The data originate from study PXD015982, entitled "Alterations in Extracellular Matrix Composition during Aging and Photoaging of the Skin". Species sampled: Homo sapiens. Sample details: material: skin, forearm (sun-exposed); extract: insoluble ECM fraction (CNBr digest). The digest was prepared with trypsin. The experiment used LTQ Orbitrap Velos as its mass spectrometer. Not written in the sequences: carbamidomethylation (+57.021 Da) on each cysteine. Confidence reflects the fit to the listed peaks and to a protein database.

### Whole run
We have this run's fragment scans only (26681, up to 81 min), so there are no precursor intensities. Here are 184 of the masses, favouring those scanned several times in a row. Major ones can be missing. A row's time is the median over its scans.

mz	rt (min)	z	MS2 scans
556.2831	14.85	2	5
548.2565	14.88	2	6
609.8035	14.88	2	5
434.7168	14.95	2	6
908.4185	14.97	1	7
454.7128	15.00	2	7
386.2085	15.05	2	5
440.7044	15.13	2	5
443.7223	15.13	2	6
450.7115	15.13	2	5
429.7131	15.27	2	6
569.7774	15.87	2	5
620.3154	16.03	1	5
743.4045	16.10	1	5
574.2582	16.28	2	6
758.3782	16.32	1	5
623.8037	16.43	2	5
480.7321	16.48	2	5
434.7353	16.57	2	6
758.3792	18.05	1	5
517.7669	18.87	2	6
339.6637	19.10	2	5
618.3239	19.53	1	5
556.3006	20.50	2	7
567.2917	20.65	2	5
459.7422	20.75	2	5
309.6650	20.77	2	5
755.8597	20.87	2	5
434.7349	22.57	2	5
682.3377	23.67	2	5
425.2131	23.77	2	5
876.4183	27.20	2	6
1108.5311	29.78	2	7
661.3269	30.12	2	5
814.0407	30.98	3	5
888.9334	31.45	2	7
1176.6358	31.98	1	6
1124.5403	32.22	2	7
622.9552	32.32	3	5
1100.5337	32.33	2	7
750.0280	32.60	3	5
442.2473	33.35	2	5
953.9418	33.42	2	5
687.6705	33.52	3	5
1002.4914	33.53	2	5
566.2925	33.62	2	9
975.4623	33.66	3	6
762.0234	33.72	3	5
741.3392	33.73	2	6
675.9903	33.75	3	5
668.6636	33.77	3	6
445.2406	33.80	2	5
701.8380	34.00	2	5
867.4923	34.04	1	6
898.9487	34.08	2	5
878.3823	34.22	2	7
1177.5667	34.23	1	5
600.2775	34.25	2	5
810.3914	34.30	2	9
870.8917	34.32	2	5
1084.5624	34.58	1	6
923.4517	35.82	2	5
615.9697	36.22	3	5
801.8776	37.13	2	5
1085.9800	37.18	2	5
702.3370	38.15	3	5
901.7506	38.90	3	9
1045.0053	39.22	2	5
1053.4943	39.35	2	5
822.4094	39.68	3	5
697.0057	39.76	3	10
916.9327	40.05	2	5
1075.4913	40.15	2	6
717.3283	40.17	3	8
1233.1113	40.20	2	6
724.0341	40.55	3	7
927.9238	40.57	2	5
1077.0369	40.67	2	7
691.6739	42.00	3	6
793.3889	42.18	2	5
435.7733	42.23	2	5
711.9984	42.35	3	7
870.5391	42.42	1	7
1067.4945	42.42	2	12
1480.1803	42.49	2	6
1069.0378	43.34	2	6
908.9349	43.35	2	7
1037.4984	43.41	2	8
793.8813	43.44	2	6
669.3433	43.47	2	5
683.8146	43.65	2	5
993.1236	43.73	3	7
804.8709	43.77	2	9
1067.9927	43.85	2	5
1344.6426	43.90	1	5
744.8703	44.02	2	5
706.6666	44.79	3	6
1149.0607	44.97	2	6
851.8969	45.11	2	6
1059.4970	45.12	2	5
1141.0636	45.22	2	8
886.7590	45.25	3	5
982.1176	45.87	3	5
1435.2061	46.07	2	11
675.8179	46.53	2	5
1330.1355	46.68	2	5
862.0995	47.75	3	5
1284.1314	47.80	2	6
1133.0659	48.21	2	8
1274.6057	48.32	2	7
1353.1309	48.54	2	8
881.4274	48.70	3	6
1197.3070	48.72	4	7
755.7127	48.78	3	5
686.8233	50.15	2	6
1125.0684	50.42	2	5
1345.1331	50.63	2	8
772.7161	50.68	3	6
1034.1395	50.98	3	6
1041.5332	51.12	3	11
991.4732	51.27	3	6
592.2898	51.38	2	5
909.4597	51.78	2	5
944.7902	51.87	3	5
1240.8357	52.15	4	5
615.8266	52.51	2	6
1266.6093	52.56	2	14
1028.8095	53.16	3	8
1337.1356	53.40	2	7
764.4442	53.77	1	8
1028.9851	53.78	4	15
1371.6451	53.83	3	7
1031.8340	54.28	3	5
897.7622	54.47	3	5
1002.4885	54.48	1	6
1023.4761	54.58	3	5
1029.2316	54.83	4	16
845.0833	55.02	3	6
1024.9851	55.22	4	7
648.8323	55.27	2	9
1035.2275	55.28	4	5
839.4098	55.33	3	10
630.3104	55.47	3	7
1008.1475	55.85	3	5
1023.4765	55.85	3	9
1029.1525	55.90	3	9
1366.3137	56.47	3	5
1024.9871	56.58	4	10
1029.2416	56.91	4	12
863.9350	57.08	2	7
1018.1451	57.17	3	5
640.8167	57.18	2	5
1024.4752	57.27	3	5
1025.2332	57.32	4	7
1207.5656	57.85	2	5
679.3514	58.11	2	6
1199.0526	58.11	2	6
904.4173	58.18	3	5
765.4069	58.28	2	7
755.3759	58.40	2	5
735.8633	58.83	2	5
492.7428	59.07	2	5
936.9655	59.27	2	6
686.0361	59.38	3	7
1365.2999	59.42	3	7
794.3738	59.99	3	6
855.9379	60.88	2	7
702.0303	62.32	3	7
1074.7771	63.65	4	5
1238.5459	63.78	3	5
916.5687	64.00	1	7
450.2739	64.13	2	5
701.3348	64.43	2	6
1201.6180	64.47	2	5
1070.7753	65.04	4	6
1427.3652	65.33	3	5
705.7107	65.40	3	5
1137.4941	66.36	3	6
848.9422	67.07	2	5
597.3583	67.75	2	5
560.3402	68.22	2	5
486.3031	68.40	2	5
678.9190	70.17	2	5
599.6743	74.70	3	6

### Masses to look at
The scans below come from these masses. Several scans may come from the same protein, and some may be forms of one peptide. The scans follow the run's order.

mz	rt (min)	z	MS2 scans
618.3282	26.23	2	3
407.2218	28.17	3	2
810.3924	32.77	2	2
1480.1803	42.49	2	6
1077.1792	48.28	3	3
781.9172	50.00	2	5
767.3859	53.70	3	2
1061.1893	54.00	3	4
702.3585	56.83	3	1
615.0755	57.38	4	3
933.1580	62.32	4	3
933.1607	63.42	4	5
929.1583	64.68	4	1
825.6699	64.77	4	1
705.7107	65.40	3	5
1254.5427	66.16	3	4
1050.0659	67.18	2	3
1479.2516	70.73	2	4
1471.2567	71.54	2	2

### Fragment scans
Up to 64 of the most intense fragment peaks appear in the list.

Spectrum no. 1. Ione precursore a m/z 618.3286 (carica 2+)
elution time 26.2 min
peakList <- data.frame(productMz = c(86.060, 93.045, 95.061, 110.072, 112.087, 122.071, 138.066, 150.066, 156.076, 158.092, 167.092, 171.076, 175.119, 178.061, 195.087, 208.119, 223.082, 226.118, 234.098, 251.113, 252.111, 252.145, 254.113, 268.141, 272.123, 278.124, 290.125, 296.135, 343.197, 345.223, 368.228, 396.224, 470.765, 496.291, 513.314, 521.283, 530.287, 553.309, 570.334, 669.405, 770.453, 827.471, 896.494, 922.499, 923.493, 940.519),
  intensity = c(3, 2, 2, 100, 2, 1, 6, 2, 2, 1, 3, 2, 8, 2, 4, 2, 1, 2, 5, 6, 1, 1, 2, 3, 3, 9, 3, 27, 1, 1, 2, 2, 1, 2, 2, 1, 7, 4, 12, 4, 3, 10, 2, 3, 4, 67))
Best hit: TGHP[Oxidation]GTVGPAGIR
ID confidence: 90%
Source protein: Collagen alpha-2(I) chain (COL1A2, P08123)
Explained peaks: 110.072 -> imm(H); 112.087 -> imm(R-NH3); 158.092 -> y1-NH3; 167.092 -> int(GH-CO); 171.076 -> int(P[Oxidation]G); 175.119 -> y1; 195.087 -> int(GH); 226.118 -> int(GPA); 251.113 -> int(HP[Oxidation]); 254.113 -> int(P[Oxidation]GT-H2O); 268.141 -> a3; 272.123 -> int(P[Oxidation]GT); 278.124 -> b3-H2O; 296.135 -> b3; 345.223 -> y3; 470.765 -> y10++; 496.291 -> y5-NH3; 513.314 -> y5; 530.287 -> y11-H2O++; 553.309 -> y6-NH3; 570.334 -> y6; 669.405 -> y7; 770.453 -> y8; 827.471 -> y9; 923.493 -> y10-NH3; 940.519 -> y10

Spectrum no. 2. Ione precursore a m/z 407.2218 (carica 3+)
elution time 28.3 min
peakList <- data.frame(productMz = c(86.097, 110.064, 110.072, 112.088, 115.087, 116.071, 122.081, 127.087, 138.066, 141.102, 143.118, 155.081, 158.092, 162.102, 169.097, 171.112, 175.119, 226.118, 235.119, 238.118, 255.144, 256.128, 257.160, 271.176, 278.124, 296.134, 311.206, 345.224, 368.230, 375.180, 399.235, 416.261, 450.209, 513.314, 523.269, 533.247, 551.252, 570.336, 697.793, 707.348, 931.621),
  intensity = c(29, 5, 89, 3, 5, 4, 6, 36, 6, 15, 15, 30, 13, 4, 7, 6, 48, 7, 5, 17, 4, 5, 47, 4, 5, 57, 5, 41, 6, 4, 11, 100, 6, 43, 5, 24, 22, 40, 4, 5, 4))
Against scan 1, the neutral mass is about 16.00 Da lighter. The peaks in common include scan 1's b3, y1, y3, y5 and y6.
Best hit: TGHPGTVGPAGIR
ID confidence: 99%
Source protein: Collagen alpha-2(I) chain (COL1A2, P08123)
Explained peaks: 86.097 -> imm(L/I); 110.072 -> imm(H); 112.088 -> imm(R-NH3); 127.087 -> int(PG-CO); 141.102 -> int(PA-CO); 143.118 -> int(GI-CO); 155.081 -> int(PG); 158.092 -> y1-NH3; 169.097 -> int(PA); 171.112 -> int(GI); 175.119 -> y1; 226.118 -> int(GPA); 235.119 -> int(HP); 238.118 -> int(PGT-H2O); 256.128 -> int(PGT); 257.160 -> y5++; 271.176 -> y2-NH3; 278.124 -> b3-H2O; 296.134 -> b3; 345.224 -> y3; 375.180 -> b4-H2O; 399.235 -> y4-NH3; 416.261 -> y4; 450.209 -> b5; 513.314 -> y5; 523.269 -> b12++; 533.247 -> b6-H2O; 551.252 -> b6; 570.336 -> y6; 707.348 -> b8

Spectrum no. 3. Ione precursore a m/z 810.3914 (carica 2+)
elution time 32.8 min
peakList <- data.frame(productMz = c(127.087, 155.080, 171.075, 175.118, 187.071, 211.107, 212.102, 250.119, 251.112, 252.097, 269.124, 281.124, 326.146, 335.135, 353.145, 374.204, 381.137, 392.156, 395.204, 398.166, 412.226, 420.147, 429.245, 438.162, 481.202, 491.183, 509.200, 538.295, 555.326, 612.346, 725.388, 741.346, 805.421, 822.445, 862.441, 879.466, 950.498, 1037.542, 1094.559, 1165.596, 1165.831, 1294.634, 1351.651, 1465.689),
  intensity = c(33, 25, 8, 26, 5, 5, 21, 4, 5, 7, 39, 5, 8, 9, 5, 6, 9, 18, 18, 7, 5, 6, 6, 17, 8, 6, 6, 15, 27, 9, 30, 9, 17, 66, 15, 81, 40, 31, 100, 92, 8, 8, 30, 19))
Best hit: GPNGEAGSAGPP[Oxidation]GPP[Oxidation]GLR
ID confidence: 70%
Source protein: Collagen alpha-2(I) chain (COL1A2, P08123), if the peptide is right
Explained peaks: 127.087 -> a2; 155.080 -> b2; 171.075 -> int(P[Oxidation]G); 175.118 -> y1; 187.071 -> int(GE); 211.107 -> int(PP[Oxidation]); 212.102 -> int(PN); 251.112 -> b3-H2O; 252.097 -> b3-NH3; 269.124 -> b3; 326.146 -> b4; 398.166 -> int(PNGE); 438.162 -> b5-NH3; 509.200 -> b6-NH3; 538.295 -> y5-NH3; 555.326 -> y5; 612.346 -> y6; 725.388 -> y7; 805.421 -> y8-NH3; 822.445 -> y8; 862.441 -> y9-NH3; 879.466 -> y9; 950.498 -> y10; 1037.542 -> y11; 1094.559 -> y12; 1165.596 -> y13; 1294.634 -> y14; 1351.651 -> y15; 1465.689 -> y16

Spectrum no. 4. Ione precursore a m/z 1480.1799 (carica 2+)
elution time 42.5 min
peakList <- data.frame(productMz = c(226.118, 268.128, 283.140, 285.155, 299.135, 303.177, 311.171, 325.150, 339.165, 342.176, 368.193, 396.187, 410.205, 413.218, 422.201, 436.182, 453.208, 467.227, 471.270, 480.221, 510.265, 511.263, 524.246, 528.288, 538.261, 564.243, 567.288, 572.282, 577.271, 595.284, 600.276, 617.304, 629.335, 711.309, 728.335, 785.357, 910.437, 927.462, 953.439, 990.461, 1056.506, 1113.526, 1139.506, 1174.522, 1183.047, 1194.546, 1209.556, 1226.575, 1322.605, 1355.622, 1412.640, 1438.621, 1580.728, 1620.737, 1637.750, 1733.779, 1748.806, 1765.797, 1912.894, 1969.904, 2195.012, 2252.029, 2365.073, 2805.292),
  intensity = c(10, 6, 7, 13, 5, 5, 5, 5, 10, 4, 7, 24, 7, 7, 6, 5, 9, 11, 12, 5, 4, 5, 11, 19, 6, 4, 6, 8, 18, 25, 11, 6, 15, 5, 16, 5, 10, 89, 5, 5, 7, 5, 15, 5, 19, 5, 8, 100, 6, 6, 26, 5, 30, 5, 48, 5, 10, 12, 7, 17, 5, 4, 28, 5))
Best hit: GPP[Oxidation]GAAGAP[Oxidation]GPQGFQGPAGEP[Oxidation]GEP[Oxidation]GQTGPAGAR
ID confidence: 70%
Source protein: Collagen alpha-2(I) chain (COL1A2, P08123), if the peptide is right
Explained peaks: 226.118 -> int(PQ); 268.128 -> b3; 283.140 -> int(GPQ); 299.135 -> int(P[Oxidation]GQ); 303.177 -> y3; 325.150 -> b4; 339.165 -> int(PP[Oxidation]GA); 368.193 -> a5; 396.187 -> b5; 410.205 -> int(PP[Oxidation]GAA); 453.208 -> int(P[Oxidation]GPQG); 467.227 -> b6; 471.270 -> y5; 511.263 -> y6-NH3; 524.246 -> b7; 528.288 -> y6; 567.288 -> a8; 577.271 -> b8-H2O; 595.284 -> b8; 600.276 -> int(P[Oxidation]GPQGF); 629.335 -> y7; 910.437 -> y10-NH3; 927.462 -> y10; 990.461 -> b12; 1056.506 -> y11; 1113.526 -> y12; 1174.522 -> y25-NH3++; 1183.047 -> y25++; 1194.546 -> b14; 1209.556 -> y13-NH3; 1226.575 -> y13; 1322.605 -> b15; 1355.622 -> y14; 1412.640 -> y15; 1580.728 -> y17; 1620.737 -> y18-NH3; 1637.750 -> y18; 1733.779 -> b20; 1765.797 -> y19; 1912.894 -> y20; 1969.904 -> y21; 2195.012 -> y23; 2252.029 -> y24; 2365.073 -> y25; 2805.292 -> y31

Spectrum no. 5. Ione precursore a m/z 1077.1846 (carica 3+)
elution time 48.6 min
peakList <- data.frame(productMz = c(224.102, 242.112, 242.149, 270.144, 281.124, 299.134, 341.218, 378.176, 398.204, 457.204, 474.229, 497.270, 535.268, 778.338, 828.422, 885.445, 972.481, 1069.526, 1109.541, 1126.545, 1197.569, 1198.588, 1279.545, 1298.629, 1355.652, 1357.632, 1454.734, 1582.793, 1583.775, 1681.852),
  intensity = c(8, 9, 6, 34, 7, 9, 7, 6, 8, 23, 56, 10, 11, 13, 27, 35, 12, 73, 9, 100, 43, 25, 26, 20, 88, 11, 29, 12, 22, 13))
Best hit: not identified

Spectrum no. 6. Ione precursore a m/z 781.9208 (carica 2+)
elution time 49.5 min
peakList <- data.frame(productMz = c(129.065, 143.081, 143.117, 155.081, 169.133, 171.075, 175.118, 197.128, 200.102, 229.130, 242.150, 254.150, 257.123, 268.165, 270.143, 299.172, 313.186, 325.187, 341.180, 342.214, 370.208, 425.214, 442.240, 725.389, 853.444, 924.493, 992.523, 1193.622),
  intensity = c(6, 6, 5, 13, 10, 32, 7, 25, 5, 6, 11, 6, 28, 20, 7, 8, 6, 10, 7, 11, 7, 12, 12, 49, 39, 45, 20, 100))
Best hit: GAAGLP[Oxidation]GVAGAP[Oxidation]GLP[Oxidation]GPR
ID confidence: 70%
Source protein: Collagen alpha-2(I) chain (COL1A2, P08123), if the peptide is right
Explained peaks: 129.065 -> b2; 143.081 -> int(AA); 155.081 -> int(GP); 171.075 -> int(P[Oxidation]G); 175.118 -> y1; 200.102 -> b3; 229.130 -> a4; 242.150 -> int(AGL); 257.123 -> b4; 270.143 -> int(P[Oxidation]GV); 299.172 -> int(VAGA); 313.186 -> int(AAGL); 341.180 -> int(GLP[Oxidation]G); 342.214 -> a5; 370.208 -> b5; 425.214 -> y4-NH3; 442.240 -> y4; 725.389 -> y7; 853.444 -> y9; 924.493 -> y10; 1193.622 -> y13

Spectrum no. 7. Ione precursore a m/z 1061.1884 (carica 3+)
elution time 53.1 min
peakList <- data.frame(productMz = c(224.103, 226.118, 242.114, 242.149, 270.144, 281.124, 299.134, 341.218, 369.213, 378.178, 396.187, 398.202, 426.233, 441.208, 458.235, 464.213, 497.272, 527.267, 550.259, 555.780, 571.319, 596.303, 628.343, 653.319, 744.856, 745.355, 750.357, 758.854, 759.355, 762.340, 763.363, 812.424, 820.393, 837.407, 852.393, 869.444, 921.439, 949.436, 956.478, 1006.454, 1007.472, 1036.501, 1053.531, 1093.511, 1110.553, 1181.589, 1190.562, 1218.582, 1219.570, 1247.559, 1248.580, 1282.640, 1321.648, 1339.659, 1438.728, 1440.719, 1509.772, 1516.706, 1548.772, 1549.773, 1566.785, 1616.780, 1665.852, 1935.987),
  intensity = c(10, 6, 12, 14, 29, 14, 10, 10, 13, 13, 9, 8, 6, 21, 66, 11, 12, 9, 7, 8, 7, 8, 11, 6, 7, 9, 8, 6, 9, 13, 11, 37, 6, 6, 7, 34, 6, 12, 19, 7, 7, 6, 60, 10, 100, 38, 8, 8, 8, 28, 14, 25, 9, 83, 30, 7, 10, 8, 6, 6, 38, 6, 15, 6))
Best hit: GPSGPPGPDGNKGEP[Oxidation]GVVGAVGTAGPSGPSGLPGER
ID confidence: 70%
Source protein: Collagen alpha-2(I) chain (COL1A2, P08123), if the peptide is right
Explained peaks: 224.103 -> b3-H2O; 226.118 -> int(AGP); 242.114 -> b3; 270.144 -> int(P[Oxidation]GV); 281.124 -> b4-H2O; 299.134 -> b4; 369.213 -> int(P[Oxidation]GVV); 378.178 -> b5-H2O; 396.187 -> b5; 398.202 -> y8-NH3++; 426.233 -> int(P[Oxidation]GVVG); 441.208 -> y4-NH3; 458.235 -> y4; 464.213 -> int(PPGPD); 497.272 -> int(P[Oxidation]GVVGA); 527.267 -> y11++; 550.259 -> b7; 555.780 -> y12++; 571.319 -> y5; 628.343 -> y6; 758.854 -> b17++; 759.355 -> b17++ isotope; 762.340 -> b9; 812.424 -> y8; 869.444 -> y9; 956.478 -> y10; 1036.501 -> b24++; 1053.531 -> y11; 1110.553 -> y12; 1181.589 -> y13; 1219.570 -> a14; 1247.559 -> b14; 1282.640 -> y14; 1321.648 -> y15-H2O; 1339.659 -> y15; 1438.728 -> y16; 1509.772 -> y17; 1516.706 -> b17; 1548.772 -> y18-H2O; 1549.773 -> y18-H2O isotope; 1566.785 -> y18; 1665.852 -> y19

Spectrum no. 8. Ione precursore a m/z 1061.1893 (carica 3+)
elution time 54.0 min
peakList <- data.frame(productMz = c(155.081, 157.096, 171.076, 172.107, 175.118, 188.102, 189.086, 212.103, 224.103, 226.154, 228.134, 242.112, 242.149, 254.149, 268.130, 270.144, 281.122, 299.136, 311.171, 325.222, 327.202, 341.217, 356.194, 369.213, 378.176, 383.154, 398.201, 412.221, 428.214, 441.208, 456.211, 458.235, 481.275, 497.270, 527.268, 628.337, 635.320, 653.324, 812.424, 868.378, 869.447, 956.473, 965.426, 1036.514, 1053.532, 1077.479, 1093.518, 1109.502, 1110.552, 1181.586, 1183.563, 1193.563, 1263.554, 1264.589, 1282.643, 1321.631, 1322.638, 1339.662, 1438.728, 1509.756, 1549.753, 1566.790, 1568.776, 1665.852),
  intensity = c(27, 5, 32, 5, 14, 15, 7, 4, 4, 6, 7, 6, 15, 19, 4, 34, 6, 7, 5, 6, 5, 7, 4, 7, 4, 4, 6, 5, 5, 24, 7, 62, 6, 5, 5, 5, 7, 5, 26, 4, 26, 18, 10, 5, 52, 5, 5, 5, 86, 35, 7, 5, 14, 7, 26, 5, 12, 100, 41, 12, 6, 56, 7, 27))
Best hit: GPSGPP[Oxidation]GPDGNKGEPGVVGAVGTAGPSGPSGLPGER
ID confidence: 65%
Source protein: Collagen alpha-2(I) chain (COL1A2, P08123), if the peptide is right
Explained peaks: 155.081 -> b2; 157.096 -> int(GV); 171.076 -> int(P[Oxidation]G); 175.118 -> y1; 224.103 -> b3-H2O; 228.134 -> int(VGA); 242.112 -> b3; 254.149 -> int(PGV); 268.130 -> int(GPP[Oxidation]); 281.122 -> b4-H2O; 299.136 -> b4; 327.202 -> int(VVGA); 378.176 -> b5-H2O; 383.154 -> int(P[Oxidation]GPD); 398.201 -> y8-NH3++; 412.221 -> int(KGEP); 441.208 -> y4-NH3; 458.235 -> y4; 481.275 -> int(PGVVGA); 527.268 -> y11++; 628.337 -> y6; 812.424 -> y8; 869.447 -> y9; 956.473 -> y10; 1036.514 -> b24++; 1053.532 -> y11; 1077.479 -> b12; 1093.518 -> y12-NH3; 1110.552 -> y12; 1181.586 -> y13; 1263.554 -> b14; 1282.643 -> y14; 1321.631 -> y15-H2O; 1322.638 -> y15-NH3; 1339.662 -> y15; 1438.728 -> y16; 1509.756 -> y17; 1549.753 -> y18-NH3; 1566.790 -> y18; 1665.852 -> y19

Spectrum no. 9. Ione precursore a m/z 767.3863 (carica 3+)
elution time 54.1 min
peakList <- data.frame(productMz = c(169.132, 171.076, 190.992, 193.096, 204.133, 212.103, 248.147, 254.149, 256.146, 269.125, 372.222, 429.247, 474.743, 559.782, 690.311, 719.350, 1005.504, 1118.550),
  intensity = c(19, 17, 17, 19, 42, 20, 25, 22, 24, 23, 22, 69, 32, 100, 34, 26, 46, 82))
Best hit: GYPGNIGPVGAAGAP[Oxidation]GP[Oxidation]HGP[Oxidation]VGPAGK
ID confidence: 35%
Source protein: Collagen alpha-2(I) chain (COL1A2, P08123), if the peptide is right
Explained peaks: 171.076 -> int(P[Oxidation]G); 193.096 -> a2; 204.133 -> y2; 254.149 -> int(GPV); 256.146 -> y6-NH3++; 269.125 -> int(PGN); 372.222 -> y4; 429.247 -> y5; 474.743 -> y10++; 559.782 -> y12++; 1005.504 -> y11; 1118.550 -> y12

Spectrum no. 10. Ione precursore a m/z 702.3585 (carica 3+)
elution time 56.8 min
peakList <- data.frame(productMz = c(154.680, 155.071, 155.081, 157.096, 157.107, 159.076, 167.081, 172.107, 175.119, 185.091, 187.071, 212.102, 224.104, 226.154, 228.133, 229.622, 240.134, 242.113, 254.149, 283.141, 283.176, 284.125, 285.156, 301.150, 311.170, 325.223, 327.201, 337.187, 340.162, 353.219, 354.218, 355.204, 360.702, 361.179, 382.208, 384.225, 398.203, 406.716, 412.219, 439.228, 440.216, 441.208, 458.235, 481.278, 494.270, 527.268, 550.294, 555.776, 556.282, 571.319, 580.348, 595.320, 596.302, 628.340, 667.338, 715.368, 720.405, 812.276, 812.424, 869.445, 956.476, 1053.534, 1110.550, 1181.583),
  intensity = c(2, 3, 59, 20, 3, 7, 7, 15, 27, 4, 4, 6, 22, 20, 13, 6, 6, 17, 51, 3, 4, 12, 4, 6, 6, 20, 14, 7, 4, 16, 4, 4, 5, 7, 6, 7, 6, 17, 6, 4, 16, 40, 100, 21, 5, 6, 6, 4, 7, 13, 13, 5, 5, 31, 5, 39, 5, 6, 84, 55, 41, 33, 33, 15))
Best hit: GEPGVVGAVGTAGPSGPSGLPGER
ID confidence: 99%
Source protein: Collagen alpha-2(I) chain (COL1A2, P08123)
Explained peaks: 155.081 -> int(PG); 157.096 -> int(GV); 157.107 -> y1-H2O; 159.076 -> a2; 167.081 -> int(PS-H2O); 175.119 -> y1; 185.091 -> int(PS); 187.071 -> b2; 224.104 -> int(GPS-H2O); 228.133 -> int(VGA); 229.622 -> y4++; 242.113 -> int(GPS); 254.149 -> int(PGV); 284.125 -> b3; 285.156 -> int(GAVG); 327.201 -> int(VVGA); 353.219 -> int(PGVV); 361.179 -> y3; 398.203 -> y8-NH3++; 406.716 -> y8++; 412.219 -> a5; 440.216 -> b5; 441.208 -> y4-NH3; 458.235 -> y4; 481.278 -> int(PGVVGA); 527.268 -> y11++; 555.776 -> y12++; 571.319 -> y5; 596.302 -> b7; 628.340 -> y6; 667.338 -> b8; 715.368 -> y7; 812.424 -> y8; 869.445 -> y9; 956.476 -> y10; 1053.534 -> y11; 1110.550 -> y12; 1181.583 -> y13

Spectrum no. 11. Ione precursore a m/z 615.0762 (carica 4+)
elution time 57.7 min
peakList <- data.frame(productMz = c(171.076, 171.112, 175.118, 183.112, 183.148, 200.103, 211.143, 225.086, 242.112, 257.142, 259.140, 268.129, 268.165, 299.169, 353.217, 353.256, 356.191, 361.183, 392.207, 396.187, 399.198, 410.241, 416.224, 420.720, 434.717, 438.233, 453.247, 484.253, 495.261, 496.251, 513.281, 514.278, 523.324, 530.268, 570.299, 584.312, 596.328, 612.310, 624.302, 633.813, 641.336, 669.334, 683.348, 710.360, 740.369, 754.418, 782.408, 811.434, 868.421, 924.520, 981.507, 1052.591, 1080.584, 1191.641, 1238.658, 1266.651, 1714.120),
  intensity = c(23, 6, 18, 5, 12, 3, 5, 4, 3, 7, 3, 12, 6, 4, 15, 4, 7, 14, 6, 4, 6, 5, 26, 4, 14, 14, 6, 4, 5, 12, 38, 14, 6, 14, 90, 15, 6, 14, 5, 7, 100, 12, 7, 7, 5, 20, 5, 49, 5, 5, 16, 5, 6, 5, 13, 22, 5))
Best hit: GERGLP[Oxidation]GVAGAVGEP[Oxidation]GPLGIAGPP[Oxidation]GAR
ID confidence: 60%
Source protein: Collagen alpha-2(I) chain (COL1A2, P08123), if the peptide is right
Explained peaks: 171.076 -> int(P[Oxidation]G); 171.112 -> int(GL); 175.118 -> y1; 183.148 -> int(PL-CO); 200.103 -> y4-NH3++; 211.143 -> int(PL); 242.112 -> int(P[Oxidation]GA); 257.142 -> b5++; 268.129 -> int(P[Oxidation]GP); 268.165 -> int(GPL); 299.169 -> int(VAGA); 399.198 -> y4-NH3; 416.224 -> y4; 438.233 -> int(P[Oxidation]GPLG); 495.261 -> b5-H2O; 496.251 -> b5-NH3; 513.281 -> b5; 570.299 -> y6; 596.328 -> y13++; 624.302 -> y7-NH3; 633.813 -> b14++; 641.336 -> y7; 683.348 -> b7; 710.360 -> b16-NH3++; 754.418 -> y8; 782.408 -> b8; 811.434 -> y9; 924.520 -> y10; 981.507 -> b11; 1080.584 -> b12; 1191.641 -> y13; 1266.651 -> b14

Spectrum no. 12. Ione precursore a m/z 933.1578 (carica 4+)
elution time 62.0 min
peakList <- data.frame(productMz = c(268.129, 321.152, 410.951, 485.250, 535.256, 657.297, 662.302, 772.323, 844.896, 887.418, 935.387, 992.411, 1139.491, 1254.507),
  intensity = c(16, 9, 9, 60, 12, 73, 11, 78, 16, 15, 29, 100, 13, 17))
Best hit: none found

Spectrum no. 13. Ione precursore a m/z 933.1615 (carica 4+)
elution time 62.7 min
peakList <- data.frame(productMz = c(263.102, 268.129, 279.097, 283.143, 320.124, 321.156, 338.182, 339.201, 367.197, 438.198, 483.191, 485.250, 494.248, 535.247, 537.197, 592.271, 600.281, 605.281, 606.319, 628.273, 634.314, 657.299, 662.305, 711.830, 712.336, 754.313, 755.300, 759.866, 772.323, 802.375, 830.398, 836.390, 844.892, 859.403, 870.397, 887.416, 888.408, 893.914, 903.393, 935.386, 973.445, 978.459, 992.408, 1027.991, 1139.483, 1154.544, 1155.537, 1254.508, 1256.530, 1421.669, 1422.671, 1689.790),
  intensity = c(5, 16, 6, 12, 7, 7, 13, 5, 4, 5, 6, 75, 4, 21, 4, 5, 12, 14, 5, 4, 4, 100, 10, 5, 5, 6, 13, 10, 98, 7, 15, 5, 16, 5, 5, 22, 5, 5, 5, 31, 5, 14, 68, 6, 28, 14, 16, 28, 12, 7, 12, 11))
Best hit: GPQGHQGPAGPP[Oxidation]GP[Oxidation]PGPP[Oxidation]GP[Oxidation]PGVSGGGYDFGYDGDFYR
ID confidence: 20%
Alternatives: GPQGHQGPAGP[Oxidation]PGPP[Oxidation]GPP[Oxidation]GP[Oxidation]PGVSGGGYDFGYDGDFYR 20%; GPQGHQGPAGP[Oxidation]PGP[Oxidation]PGPP[Oxidation]GPP[Oxidation]GVSGGGYDFGYDGDFYR 20%
Source protein: Collagen alpha-2(I) chain (COL1A2, P08123), if the peptide is right
Explained peaks for the first candidate: 263.102 -> int(DF); 268.129 -> int(GPP[Oxidation]); 279.097 -> int(YD); 283.143 -> b3; 320.124 -> int(DFG); 321.156 -> y2-NH3; 338.182 -> y2; 367.197 -> int(P[Oxidation]PGV); 438.198 -> int(P[Oxidation]GP[Oxidation]PG); 483.191 -> int(GYDF); 485.250 -> y3; 600.281 -> y4; 605.281 -> b6; 657.299 -> y5; 662.305 -> b7; 754.313 -> y6-H2O; 755.300 -> y6-NH3; 759.866 -> b17++; 772.323 -> y6; 830.398 -> b9; 836.390 -> b19-NH3++; 844.892 -> b19++; 870.397 -> b10-NH3; 887.416 -> b10; 935.386 -> y7; 978.459 -> b22++; 992.408 -> y8; 1027.991 -> b23++; 1139.483 -> y9; 1154.544 -> b13; 1254.508 -> y10; 1421.669 -> b16

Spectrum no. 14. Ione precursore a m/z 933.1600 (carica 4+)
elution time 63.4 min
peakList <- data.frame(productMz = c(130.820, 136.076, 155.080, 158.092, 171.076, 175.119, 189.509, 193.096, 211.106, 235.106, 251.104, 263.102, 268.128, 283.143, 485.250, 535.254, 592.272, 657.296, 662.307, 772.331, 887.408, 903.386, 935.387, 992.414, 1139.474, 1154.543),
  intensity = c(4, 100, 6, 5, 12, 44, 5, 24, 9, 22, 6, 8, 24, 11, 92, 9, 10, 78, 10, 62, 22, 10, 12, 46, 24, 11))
Best hit: unassigned

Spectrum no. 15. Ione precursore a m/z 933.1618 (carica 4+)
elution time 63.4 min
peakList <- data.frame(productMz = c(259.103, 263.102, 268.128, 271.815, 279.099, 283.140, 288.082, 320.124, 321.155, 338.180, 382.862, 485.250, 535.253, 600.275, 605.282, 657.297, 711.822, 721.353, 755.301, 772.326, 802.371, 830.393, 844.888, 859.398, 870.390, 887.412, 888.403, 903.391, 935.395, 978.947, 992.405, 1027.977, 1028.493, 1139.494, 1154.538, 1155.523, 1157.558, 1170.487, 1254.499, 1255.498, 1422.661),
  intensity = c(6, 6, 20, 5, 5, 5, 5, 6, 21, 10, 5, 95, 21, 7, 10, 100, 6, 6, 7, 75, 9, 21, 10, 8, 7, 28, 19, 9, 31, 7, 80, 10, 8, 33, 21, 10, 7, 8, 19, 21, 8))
Best hit: GPQGHQGPAGPP[Oxidation]GP[Oxidation]P[Oxidation]GPPGP[Oxidation]PGVSGGGYDFGYDGDFYR
ID confidence: 10%
Alternatives: GPQGHQGPAGP[Oxidation]PGPP[Oxidation]GPP[Oxidation]GP[Oxidation]PGVSGGGYDFGYDGDFYR 10%; GPQGHQGPAGP[Oxidation]PGP[Oxidation]P[Oxidation]GPPGPP[Oxidation]GVSGGGYDFGYDGDFYR 10%
Source protein: Collagen alpha-2(I) chain (COL1A2, P08123), if the peptide is right
Explained peaks for the first candidate: 259.103 -> int(SGGG); 263.102 -> int(DF); 268.128 -> int(GPP[Oxidation]); 279.099 -> int(YD); 283.140 -> b3; 288.082 -> int(DGD); 320.124 -> int(DFG); 321.155 -> y2-NH3; 338.180 -> y2; 485.250 -> y3; 535.253 -> int(P[Oxidation]P[Oxidation]GPPG); 600.275 -> y4; 605.282 -> b6; 657.297 -> y5; 755.301 -> y6-NH3; 772.326 -> y6; 830.393 -> b9; 844.888 -> b19++; 870.390 -> b10-NH3; 887.412 -> b10; 935.395 -> y7; 992.405 -> y8; 1027.977 -> b23++; 1139.494 -> y9; 1154.538 -> b13; 1254.499 -> y10; 1255.498 -> y10 isotope

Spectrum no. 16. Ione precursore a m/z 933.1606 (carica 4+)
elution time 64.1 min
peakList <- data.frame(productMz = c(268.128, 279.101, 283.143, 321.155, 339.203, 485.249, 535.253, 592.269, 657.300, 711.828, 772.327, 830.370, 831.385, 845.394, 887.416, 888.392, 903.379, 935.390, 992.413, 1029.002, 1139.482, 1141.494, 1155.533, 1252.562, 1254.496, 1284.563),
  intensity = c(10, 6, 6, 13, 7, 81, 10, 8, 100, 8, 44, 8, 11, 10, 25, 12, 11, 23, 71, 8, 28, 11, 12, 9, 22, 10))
Best hit: GPQGHQGPAGPP[Oxidation]GP[Oxidation]P[Oxidation]GPP[Oxidation]GPPGVSGGGYDFGYDGDFYR
ID confidence: 10%
Alternatives: GPQGHQGPAGP[Oxidation]P[Oxidation]GPP[Oxidation]GPP[Oxidation]GPPGVSGGGYDFGYDGDFYR 10%; GPQGHQGPAGPP[Oxidation]GP[Oxidation]P[Oxidation]GPPGPP[Oxidation]GVSGGGYDFGYDGDFYR 10%; GPQGHQGPAGP[Oxidation]P[Oxidation]GPP[Oxidation]GPPGPP[Oxidation]GVSGGGYDFGYDGDFYR 10%
Source protein: Collagen alpha-2(I) chain (COL1A2, P08123), if the peptide is right
Explained peaks for the first candidate: 268.128 -> int(GPP[Oxidation]); 283.143 -> b3; 321.155 -> y2-NH3; 485.249 -> y3; 535.253 -> int(P[Oxidation]GPP[Oxidation]GP); 657.300 -> y5; 772.327 -> y6; 887.416 -> b10; 935.390 -> y7; 992.413 -> y8; 1139.482 -> y9

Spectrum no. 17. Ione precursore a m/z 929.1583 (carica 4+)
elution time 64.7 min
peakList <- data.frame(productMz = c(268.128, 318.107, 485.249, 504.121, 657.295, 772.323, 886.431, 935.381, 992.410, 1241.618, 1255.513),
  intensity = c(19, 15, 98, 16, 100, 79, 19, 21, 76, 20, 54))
Best hit: no peptide assigned

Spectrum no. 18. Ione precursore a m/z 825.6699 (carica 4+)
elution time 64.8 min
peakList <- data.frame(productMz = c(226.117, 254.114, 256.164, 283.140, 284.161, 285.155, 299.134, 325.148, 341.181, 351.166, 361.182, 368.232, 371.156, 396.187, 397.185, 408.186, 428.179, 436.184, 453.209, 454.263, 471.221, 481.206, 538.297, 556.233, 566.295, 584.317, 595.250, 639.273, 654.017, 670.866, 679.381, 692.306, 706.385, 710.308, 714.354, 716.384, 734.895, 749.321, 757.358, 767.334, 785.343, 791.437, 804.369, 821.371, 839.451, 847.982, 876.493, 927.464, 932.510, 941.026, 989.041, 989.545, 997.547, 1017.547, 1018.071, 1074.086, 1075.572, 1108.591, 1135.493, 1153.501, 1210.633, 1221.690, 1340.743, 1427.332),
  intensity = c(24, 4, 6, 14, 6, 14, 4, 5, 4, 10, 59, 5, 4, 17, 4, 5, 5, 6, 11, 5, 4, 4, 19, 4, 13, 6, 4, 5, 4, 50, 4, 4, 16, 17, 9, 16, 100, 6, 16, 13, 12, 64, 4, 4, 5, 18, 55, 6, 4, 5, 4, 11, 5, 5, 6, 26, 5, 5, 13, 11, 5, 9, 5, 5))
Best hit: GPSGEAGTAGPP[Oxidation]GTP[Oxidation]GPQGLLGAP[Oxidation]GILGLP[Oxidation]GSRGER
ID confidence: 35%
Source protein: Collagen alpha-2(I) chain (COL1A2, P08123), if the peptide is right
Explained peaks: 226.117 -> int(PQ); 283.140 -> int(GPQ); 284.161 -> int(P[Oxidation]GI); 299.134 -> b4; 325.148 -> int(GPP[Oxidation]G); 341.181 -> int(GLP[Oxidation]G); 361.182 -> y3; 371.156 -> int(PSGE); 396.187 -> int(P[Oxidation]GPQ); 428.179 -> b5; 453.209 -> int(P[Oxidation]GPQG); 454.263 -> int(P[Oxidation]GILG); 481.206 -> b6-H2O; 556.233 -> b7; 566.295 -> int(P[Oxidation]GPQGL); 639.273 -> b8-H2O; 670.866 -> y13++; 706.385 -> y14++; 710.308 -> b9-H2O; 716.384 -> y22+++; 734.895 -> y15++; 757.358 -> y7-NH3; 767.334 -> b10-H2O; 785.343 -> b10; 791.437 -> y16++; 839.451 -> y17-NH3++; 847.982 -> y17++; 876.493 -> y18++; 927.464 -> y9-NH3; 989.041 -> y20++; 1017.547 -> y21++; 1074.086 -> y22++; 1135.493 -> b14-H2O; 1153.501 -> b14; 1210.633 -> y12-NH3; 1340.743 -> y13

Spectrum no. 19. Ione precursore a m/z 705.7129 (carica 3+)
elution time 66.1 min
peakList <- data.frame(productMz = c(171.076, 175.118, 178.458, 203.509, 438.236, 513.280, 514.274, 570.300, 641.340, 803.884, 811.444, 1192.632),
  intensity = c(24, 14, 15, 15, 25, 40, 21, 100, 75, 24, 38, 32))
Best hit: GLP[Oxidation]GVAGAVGEP[Oxidation]GPLGIAGPP[Oxidation]GAR
ID confidence: 30%
Source protein: Collagen alpha-2(I) chain (COL1A2, P08123), if the peptide is right
Explained peaks: 171.076 -> int(P[Oxidation]G); 175.118 -> y1; 438.236 -> int(P[Oxidation]GPLG); 513.280 -> y5; 570.300 -> y6; 641.340 -> y7; 811.444 -> y9

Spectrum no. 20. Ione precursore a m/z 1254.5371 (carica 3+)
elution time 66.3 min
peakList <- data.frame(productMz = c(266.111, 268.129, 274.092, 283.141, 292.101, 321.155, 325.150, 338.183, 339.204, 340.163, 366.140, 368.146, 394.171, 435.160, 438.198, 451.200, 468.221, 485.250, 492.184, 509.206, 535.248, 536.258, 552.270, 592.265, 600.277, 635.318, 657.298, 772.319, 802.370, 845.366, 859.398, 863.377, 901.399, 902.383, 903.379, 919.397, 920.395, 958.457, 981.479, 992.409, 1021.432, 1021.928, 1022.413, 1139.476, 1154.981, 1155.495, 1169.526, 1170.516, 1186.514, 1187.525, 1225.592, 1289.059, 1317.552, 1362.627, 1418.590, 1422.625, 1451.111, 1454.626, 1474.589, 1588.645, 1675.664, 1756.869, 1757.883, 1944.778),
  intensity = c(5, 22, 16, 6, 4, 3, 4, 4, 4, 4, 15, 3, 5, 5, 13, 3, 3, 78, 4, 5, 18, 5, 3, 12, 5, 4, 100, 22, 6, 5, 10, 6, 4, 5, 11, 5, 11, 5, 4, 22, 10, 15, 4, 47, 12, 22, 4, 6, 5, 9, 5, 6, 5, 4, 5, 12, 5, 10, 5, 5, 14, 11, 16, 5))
Best hit: no confident match

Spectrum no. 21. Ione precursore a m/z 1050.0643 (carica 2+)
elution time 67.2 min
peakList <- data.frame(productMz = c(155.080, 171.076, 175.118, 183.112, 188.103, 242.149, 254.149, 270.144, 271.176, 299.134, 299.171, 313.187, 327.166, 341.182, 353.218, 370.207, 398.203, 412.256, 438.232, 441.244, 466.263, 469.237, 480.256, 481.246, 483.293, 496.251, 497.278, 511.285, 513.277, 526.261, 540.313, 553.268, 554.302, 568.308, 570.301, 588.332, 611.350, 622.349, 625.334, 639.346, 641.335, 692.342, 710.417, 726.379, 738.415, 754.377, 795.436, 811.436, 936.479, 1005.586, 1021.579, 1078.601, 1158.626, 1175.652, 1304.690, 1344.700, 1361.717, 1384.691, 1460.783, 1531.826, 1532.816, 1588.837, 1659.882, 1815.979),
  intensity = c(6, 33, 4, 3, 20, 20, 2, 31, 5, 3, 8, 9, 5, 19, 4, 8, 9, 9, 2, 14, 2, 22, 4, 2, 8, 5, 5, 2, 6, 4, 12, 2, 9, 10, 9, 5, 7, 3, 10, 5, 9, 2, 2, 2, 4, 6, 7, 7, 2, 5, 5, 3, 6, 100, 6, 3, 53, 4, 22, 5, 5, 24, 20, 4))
Best hit: GLP[Oxidation]GVAGAVGEPGPLGIAGPP[Oxidation]GAR
ID confidence: 70%
Source protein: Collagen alpha-2(I) chain (COL1A2, P08123), if the peptide is right
Explained peaks: 155.080 -> int(PG); 171.076 -> int(P[Oxidation]G); 175.118 -> y1; 242.149 -> int(GIA); 270.144 -> int(P[Oxidation]GV); 299.171 -> int(VAGA); 313.187 -> a4; 341.182 -> b4; 398.203 -> int(P[Oxidation]GVAG); 469.237 -> int(P[Oxidation]GVAGA); 483.293 -> a6; 496.251 -> y5-NH3; 511.285 -> b6; 513.277 -> y5; 540.313 -> a7; 553.268 -> y6-NH3; 568.308 -> b7; 570.301 -> y6; 588.332 -> y13++; 611.350 -> a8; 639.346 -> b8; 641.335 -> y7; 710.417 -> a9; 738.415 -> b9; 795.436 -> b10; 811.436 -> y9; 1021.579 -> y11; 1078.601 -> y12; 1158.626 -> y13-NH3; 1175.652 -> y13; 1304.690 -> y14; 1344.700 -> y15-NH3; 1361.717 -> y15; 1460.783 -> y16; 1531.826 -> y17; 1588.837 -> y18; 1659.882 -> y19; 1815.979 -> y21

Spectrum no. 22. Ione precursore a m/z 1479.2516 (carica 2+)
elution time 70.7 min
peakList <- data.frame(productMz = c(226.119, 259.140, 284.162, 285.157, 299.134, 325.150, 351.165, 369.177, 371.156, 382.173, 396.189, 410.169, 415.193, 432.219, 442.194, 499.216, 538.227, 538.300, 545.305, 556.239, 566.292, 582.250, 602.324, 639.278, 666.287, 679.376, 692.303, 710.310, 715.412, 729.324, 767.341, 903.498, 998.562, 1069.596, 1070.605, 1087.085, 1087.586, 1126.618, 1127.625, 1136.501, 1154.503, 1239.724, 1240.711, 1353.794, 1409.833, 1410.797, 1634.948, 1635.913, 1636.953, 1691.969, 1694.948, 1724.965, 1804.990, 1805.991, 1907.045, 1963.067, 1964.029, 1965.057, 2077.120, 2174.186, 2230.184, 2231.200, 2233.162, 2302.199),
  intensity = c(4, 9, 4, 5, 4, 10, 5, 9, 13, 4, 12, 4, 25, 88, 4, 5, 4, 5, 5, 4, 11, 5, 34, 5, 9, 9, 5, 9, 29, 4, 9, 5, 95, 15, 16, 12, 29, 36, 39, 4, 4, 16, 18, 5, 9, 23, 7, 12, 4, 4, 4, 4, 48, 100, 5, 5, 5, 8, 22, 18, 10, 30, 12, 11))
Best hit: GPSGEAGTAGPP[Oxidation]GTP[Oxidation]GPQGLLGAP[Oxidation]GILGLP[Oxidation]GSR
ID confidence: 70%
Source protein: Collagen alpha-2(I) chain (COL1A2, P08123), if the peptide is right
Explained peaks: 226.119 -> int(PQ); 284.162 -> int(P[Oxidation]GI); 299.134 -> b4; 325.150 -> int(GPP[Oxidation]G); 369.177 -> int(PP[Oxidation]GT); 371.156 -> int(PSGE); 396.189 -> int(P[Oxidation]GPQ); 410.169 -> b5-H2O; 415.193 -> y4-NH3; 432.219 -> y4; 442.194 -> int(PSGEA); 499.216 -> b6; 538.227 -> b7-H2O; 545.305 -> y5; 556.239 -> b7; 566.292 -> int(P[Oxidation]GPQGL); 602.324 -> y6; 639.278 -> b8-H2O; 710.310 -> b9-H2O; 715.412 -> y7; 767.341 -> b10-H2O; 998.562 -> y10; 1069.596 -> y11; 1070.605 -> y11 isotope; 1087.085 -> y23++; 1087.586 -> y23++ isotope; 1126.618 -> y12; 1127.625 -> y12 isotope; 1239.724 -> y13; 1409.833 -> y15; 1634.948 -> y17; 1691.969 -> y18; 1804.990 -> y19; 1805.991 -> y19 isotope; 1963.067 -> y21; 2230.184 -> y24

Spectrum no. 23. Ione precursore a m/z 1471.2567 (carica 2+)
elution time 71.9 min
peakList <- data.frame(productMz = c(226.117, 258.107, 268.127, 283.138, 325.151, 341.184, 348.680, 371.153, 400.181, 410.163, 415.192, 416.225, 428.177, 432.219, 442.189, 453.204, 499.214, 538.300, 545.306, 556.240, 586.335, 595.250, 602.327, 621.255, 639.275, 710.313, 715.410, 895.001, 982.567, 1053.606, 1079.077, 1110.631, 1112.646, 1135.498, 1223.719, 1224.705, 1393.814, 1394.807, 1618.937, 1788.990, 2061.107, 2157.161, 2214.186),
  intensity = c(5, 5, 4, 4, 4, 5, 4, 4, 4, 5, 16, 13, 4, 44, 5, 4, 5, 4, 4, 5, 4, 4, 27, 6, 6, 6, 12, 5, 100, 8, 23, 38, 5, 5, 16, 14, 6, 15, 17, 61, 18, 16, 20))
Best hit: GPSGEAGTAGPP[Oxidation]GTP[Oxidation]GPQGLLGAPGILGLP[Oxidation]GSR
ID confidence: 70%
Source protein: Collagen alpha-2(I) chain (COL1A2, P08123), if the peptide is right
Explained peaks: 226.117 -> int(PQ); 258.107 -> int(GEA); 268.127 -> int(GPP[Oxidation]); 283.138 -> int(GPQ); 325.151 -> int(GPP[Oxidation]G); 341.184 -> int(GLP[Oxidation]G); 371.153 -> int(PSGE); 400.181 -> a5; 410.163 -> b5-H2O; 415.192 -> y4-NH3; 428.177 -> b5; 432.219 -> y4; 499.214 -> b6; 545.306 -> y5; 556.240 -> b7; 602.327 -> y6; 639.275 -> b8-H2O; 710.313 -> b9-H2O; 715.410 -> y7; 895.001 -> y19++; 982.567 -> y10; 1053.606 -> y11; 1079.077 -> y23++; 1110.631 -> y12; 1135.498 -> b14-H2O; 1223.719 -> y13; 1393.814 -> y15; 1618.937 -> y17; 1788.990 -> y19; 2157.161 -> y23; 2214.186 -> y24

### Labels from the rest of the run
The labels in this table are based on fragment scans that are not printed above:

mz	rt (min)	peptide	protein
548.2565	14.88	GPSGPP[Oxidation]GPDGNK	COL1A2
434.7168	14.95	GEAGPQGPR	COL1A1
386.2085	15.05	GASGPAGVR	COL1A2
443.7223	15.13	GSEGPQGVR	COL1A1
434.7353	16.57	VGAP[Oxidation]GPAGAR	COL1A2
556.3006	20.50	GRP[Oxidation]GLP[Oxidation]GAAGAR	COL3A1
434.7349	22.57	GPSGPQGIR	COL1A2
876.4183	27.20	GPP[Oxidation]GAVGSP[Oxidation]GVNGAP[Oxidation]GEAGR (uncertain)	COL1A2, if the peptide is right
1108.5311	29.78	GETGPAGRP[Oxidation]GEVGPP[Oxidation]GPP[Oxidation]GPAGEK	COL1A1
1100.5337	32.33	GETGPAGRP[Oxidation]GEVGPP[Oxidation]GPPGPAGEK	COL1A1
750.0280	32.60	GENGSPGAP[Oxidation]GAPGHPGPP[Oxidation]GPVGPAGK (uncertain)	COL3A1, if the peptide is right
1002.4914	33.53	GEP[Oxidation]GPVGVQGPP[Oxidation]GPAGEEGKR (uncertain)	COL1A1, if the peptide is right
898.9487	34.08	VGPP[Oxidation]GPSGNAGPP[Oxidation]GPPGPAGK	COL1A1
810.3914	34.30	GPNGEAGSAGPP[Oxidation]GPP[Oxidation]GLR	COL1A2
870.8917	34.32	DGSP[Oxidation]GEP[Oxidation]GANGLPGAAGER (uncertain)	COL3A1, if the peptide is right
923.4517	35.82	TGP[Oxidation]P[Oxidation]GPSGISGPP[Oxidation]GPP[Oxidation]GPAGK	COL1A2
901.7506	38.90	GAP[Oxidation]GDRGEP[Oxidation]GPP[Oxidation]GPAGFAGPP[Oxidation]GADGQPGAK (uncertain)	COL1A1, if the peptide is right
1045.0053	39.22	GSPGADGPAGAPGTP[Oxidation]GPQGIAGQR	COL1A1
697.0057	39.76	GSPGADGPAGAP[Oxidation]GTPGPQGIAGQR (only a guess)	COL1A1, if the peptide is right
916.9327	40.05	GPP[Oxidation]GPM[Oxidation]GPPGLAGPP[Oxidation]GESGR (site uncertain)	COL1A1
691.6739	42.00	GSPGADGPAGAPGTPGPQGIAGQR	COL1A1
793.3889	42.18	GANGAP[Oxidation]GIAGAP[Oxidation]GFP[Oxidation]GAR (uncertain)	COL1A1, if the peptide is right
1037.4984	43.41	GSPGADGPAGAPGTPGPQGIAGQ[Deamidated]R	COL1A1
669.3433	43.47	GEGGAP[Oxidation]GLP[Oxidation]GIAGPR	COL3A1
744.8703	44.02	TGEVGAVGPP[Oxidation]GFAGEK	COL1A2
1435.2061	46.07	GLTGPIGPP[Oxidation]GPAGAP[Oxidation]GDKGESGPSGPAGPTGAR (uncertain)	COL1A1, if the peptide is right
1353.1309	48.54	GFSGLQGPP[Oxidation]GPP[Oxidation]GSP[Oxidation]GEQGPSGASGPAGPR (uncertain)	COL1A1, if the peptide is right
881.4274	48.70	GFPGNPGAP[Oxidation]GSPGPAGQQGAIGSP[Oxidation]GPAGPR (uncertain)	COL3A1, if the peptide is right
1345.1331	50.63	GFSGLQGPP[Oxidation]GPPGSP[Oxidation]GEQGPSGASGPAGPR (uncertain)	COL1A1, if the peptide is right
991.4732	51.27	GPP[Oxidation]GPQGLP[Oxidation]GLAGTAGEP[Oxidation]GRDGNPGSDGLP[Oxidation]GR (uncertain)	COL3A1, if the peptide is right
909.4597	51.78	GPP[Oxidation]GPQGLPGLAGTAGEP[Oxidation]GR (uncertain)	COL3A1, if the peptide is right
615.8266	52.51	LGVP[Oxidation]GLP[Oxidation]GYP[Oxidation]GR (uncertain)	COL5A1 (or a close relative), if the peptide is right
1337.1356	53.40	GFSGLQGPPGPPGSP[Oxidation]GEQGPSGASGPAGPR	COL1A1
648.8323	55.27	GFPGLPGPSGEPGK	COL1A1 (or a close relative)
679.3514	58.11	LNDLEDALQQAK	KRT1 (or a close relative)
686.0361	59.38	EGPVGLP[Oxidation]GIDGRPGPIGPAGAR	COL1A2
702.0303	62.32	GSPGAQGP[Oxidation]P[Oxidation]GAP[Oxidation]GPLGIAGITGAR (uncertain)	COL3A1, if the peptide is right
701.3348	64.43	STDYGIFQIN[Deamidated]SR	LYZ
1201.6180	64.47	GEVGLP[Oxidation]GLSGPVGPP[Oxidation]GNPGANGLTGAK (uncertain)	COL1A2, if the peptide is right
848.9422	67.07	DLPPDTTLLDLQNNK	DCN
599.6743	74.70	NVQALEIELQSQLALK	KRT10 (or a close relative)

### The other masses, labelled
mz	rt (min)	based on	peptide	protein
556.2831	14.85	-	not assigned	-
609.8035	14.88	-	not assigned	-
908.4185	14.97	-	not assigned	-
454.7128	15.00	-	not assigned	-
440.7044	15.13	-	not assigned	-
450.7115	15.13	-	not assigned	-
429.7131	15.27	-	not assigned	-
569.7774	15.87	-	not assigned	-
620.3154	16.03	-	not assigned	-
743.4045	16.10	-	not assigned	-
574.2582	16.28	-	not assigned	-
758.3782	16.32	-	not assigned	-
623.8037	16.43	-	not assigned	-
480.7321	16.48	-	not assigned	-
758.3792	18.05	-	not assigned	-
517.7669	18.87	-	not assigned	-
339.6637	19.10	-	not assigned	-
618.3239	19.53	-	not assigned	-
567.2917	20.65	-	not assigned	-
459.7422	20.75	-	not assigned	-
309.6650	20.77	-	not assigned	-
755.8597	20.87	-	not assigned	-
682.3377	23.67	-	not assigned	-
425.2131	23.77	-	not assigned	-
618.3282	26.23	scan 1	TGHP[Oxidation]GTVGPAGIR	COL1A2
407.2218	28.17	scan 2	TGHPGTVGPAGIR	COL1A2
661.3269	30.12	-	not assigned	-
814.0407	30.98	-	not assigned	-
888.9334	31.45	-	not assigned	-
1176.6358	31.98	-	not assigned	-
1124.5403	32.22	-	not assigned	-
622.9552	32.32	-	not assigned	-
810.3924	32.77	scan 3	GPNGEAGSAGPP[Oxidation]GPP[Oxidation]GLR (uncertain)	COL1A2, if the peptide is right
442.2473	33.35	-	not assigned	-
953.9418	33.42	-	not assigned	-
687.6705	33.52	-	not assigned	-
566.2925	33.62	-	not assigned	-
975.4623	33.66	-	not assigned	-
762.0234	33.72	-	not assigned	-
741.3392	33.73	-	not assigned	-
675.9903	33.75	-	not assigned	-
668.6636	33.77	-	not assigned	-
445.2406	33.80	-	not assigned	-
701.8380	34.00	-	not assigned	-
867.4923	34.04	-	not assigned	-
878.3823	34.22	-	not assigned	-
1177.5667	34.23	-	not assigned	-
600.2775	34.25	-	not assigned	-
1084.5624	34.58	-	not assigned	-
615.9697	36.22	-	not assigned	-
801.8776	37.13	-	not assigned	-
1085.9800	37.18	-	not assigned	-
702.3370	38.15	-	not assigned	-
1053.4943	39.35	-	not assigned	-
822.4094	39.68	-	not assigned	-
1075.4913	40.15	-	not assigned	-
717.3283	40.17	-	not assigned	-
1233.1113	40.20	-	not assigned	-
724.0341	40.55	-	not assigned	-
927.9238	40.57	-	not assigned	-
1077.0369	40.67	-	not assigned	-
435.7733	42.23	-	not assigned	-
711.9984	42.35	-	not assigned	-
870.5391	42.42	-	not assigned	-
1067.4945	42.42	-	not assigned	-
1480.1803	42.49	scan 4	GPP[Oxidation]GAAGAP[Oxidation]GPQGFQGPAGEP[Oxidation]GEP[Oxidation]GQTGPAGAR (uncertain)	COL1A2, if the peptide is right
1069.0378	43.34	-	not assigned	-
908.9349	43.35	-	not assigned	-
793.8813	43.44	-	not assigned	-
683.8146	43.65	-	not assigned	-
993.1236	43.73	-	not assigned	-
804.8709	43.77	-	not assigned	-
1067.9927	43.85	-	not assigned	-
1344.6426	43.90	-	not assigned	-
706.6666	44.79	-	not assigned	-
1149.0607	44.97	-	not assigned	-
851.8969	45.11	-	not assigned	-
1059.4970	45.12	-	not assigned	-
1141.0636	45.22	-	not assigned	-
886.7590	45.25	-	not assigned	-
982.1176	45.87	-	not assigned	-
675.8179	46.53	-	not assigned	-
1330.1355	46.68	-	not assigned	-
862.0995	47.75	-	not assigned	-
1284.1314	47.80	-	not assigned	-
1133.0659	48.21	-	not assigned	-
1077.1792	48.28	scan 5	not assigned	-
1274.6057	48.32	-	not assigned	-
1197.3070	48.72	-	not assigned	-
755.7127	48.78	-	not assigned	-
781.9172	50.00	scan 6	GAAGLP[Oxidation]GVAGAP[Oxidation]GLP[Oxidation]GPR (uncertain)	COL1A2, if the peptide is right
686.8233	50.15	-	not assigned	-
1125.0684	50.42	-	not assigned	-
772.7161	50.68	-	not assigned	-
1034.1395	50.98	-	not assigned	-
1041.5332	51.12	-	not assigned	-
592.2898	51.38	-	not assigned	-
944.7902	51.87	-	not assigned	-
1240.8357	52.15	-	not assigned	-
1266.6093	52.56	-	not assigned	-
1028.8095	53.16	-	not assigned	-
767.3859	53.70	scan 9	GYPGNIGPVGAAGAP[Oxidation]GP[Oxidation]HGP[Oxidation]VGPAGK (only a guess)	COL1A2, if the peptide is right
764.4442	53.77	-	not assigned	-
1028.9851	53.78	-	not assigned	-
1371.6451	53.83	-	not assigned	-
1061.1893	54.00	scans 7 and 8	GPSGPPGPDGNKGEP[Oxidation]GVVGAVGTAGPSGPSGLPGER (uncertain)	COL1A2, if the peptide is right
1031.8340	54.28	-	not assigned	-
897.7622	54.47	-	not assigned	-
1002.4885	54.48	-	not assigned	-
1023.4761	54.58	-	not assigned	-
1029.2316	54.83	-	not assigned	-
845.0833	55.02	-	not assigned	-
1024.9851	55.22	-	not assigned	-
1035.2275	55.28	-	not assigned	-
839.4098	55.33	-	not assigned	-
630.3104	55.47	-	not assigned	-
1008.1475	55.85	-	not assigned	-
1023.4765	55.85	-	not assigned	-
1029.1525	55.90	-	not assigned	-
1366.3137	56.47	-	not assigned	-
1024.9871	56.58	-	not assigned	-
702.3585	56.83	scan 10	GEPGVVGAVGTAGPSGPSGLPGER	COL1A2
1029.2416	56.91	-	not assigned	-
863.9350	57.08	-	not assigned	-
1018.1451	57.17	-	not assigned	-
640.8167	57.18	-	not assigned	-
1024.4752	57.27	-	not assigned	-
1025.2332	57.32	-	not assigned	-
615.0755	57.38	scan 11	GERGLP[Oxidation]GVAGAVGEP[Oxidation]GPLGIAGPP[Oxidation]GAR (uncertain)	COL1A2, if the peptide is right
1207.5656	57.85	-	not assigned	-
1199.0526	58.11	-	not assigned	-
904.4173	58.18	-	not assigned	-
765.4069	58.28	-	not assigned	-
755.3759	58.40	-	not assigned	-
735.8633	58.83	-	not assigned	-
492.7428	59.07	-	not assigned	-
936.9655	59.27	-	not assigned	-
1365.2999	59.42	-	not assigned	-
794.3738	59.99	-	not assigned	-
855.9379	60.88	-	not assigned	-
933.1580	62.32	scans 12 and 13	GPQGHQGPAGPP[Oxidation]GP[Oxidation]PGPP[Oxidation]GP[Oxidation]PGVSGGGYDFGYDGDFYR (only a guess)	COL1A2, if the peptide is right
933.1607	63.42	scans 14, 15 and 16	GPQGHQGPAGPP[Oxidation]GP[Oxidation]P[Oxidation]GPPGP[Oxidation]PGVSGGGYDFGYDGDFYR (only a guess)	COL1A2, if the peptide is right
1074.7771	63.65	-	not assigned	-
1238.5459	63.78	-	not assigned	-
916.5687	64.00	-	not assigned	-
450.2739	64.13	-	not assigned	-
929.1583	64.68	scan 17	not assigned	-
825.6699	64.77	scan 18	GPSGEAGTAGPP[Oxidation]GTP[Oxidation]GPQGLLGAP[Oxidation]GILGLP[Oxidation]GSRGER (only a guess)	COL1A2, if the peptide is right
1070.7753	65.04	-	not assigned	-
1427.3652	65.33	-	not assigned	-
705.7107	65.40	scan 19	GLP[Oxidation]GVAGAVGEP[Oxidation]GPLGIAGPP[Oxidation]GAR (only a guess)	COL1A2, if the peptide is right
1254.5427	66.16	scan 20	not assigned	-
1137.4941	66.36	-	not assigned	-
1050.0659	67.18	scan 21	GLP[Oxidation]GVAGAVGEPGPLGIAGPP[Oxidation]GAR (uncertain)	COL1A2, if the peptide is right
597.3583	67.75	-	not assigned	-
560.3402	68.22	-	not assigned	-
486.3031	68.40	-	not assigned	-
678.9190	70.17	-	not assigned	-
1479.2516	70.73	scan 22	GPSGEAGTAGPP[Oxidation]GTP[Oxidation]GPQGLLGAP[Oxidation]GILGLP[Oxidation]GSR (uncertain)	COL1A2, if the peptide is right
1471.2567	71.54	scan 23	GPSGEAGTAGPP[Oxidation]GTP[Oxidation]GPQGLLGAPGILGLP[Oxidation]GSR (uncertain)	COL1A2, if the peptide is right

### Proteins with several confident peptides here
- Scans 1, 2 and 10: 2 peptides of Collagen alpha-2(I) chain (COL1A2, P08123). These scans cover residues 622-645 and 1068-1080 of its 1366 residues. Scans 3, 4, 6, 7, 8, 9, 11, 13, 15, 16, 18, 19, 21, 22 and 23 may belong here too.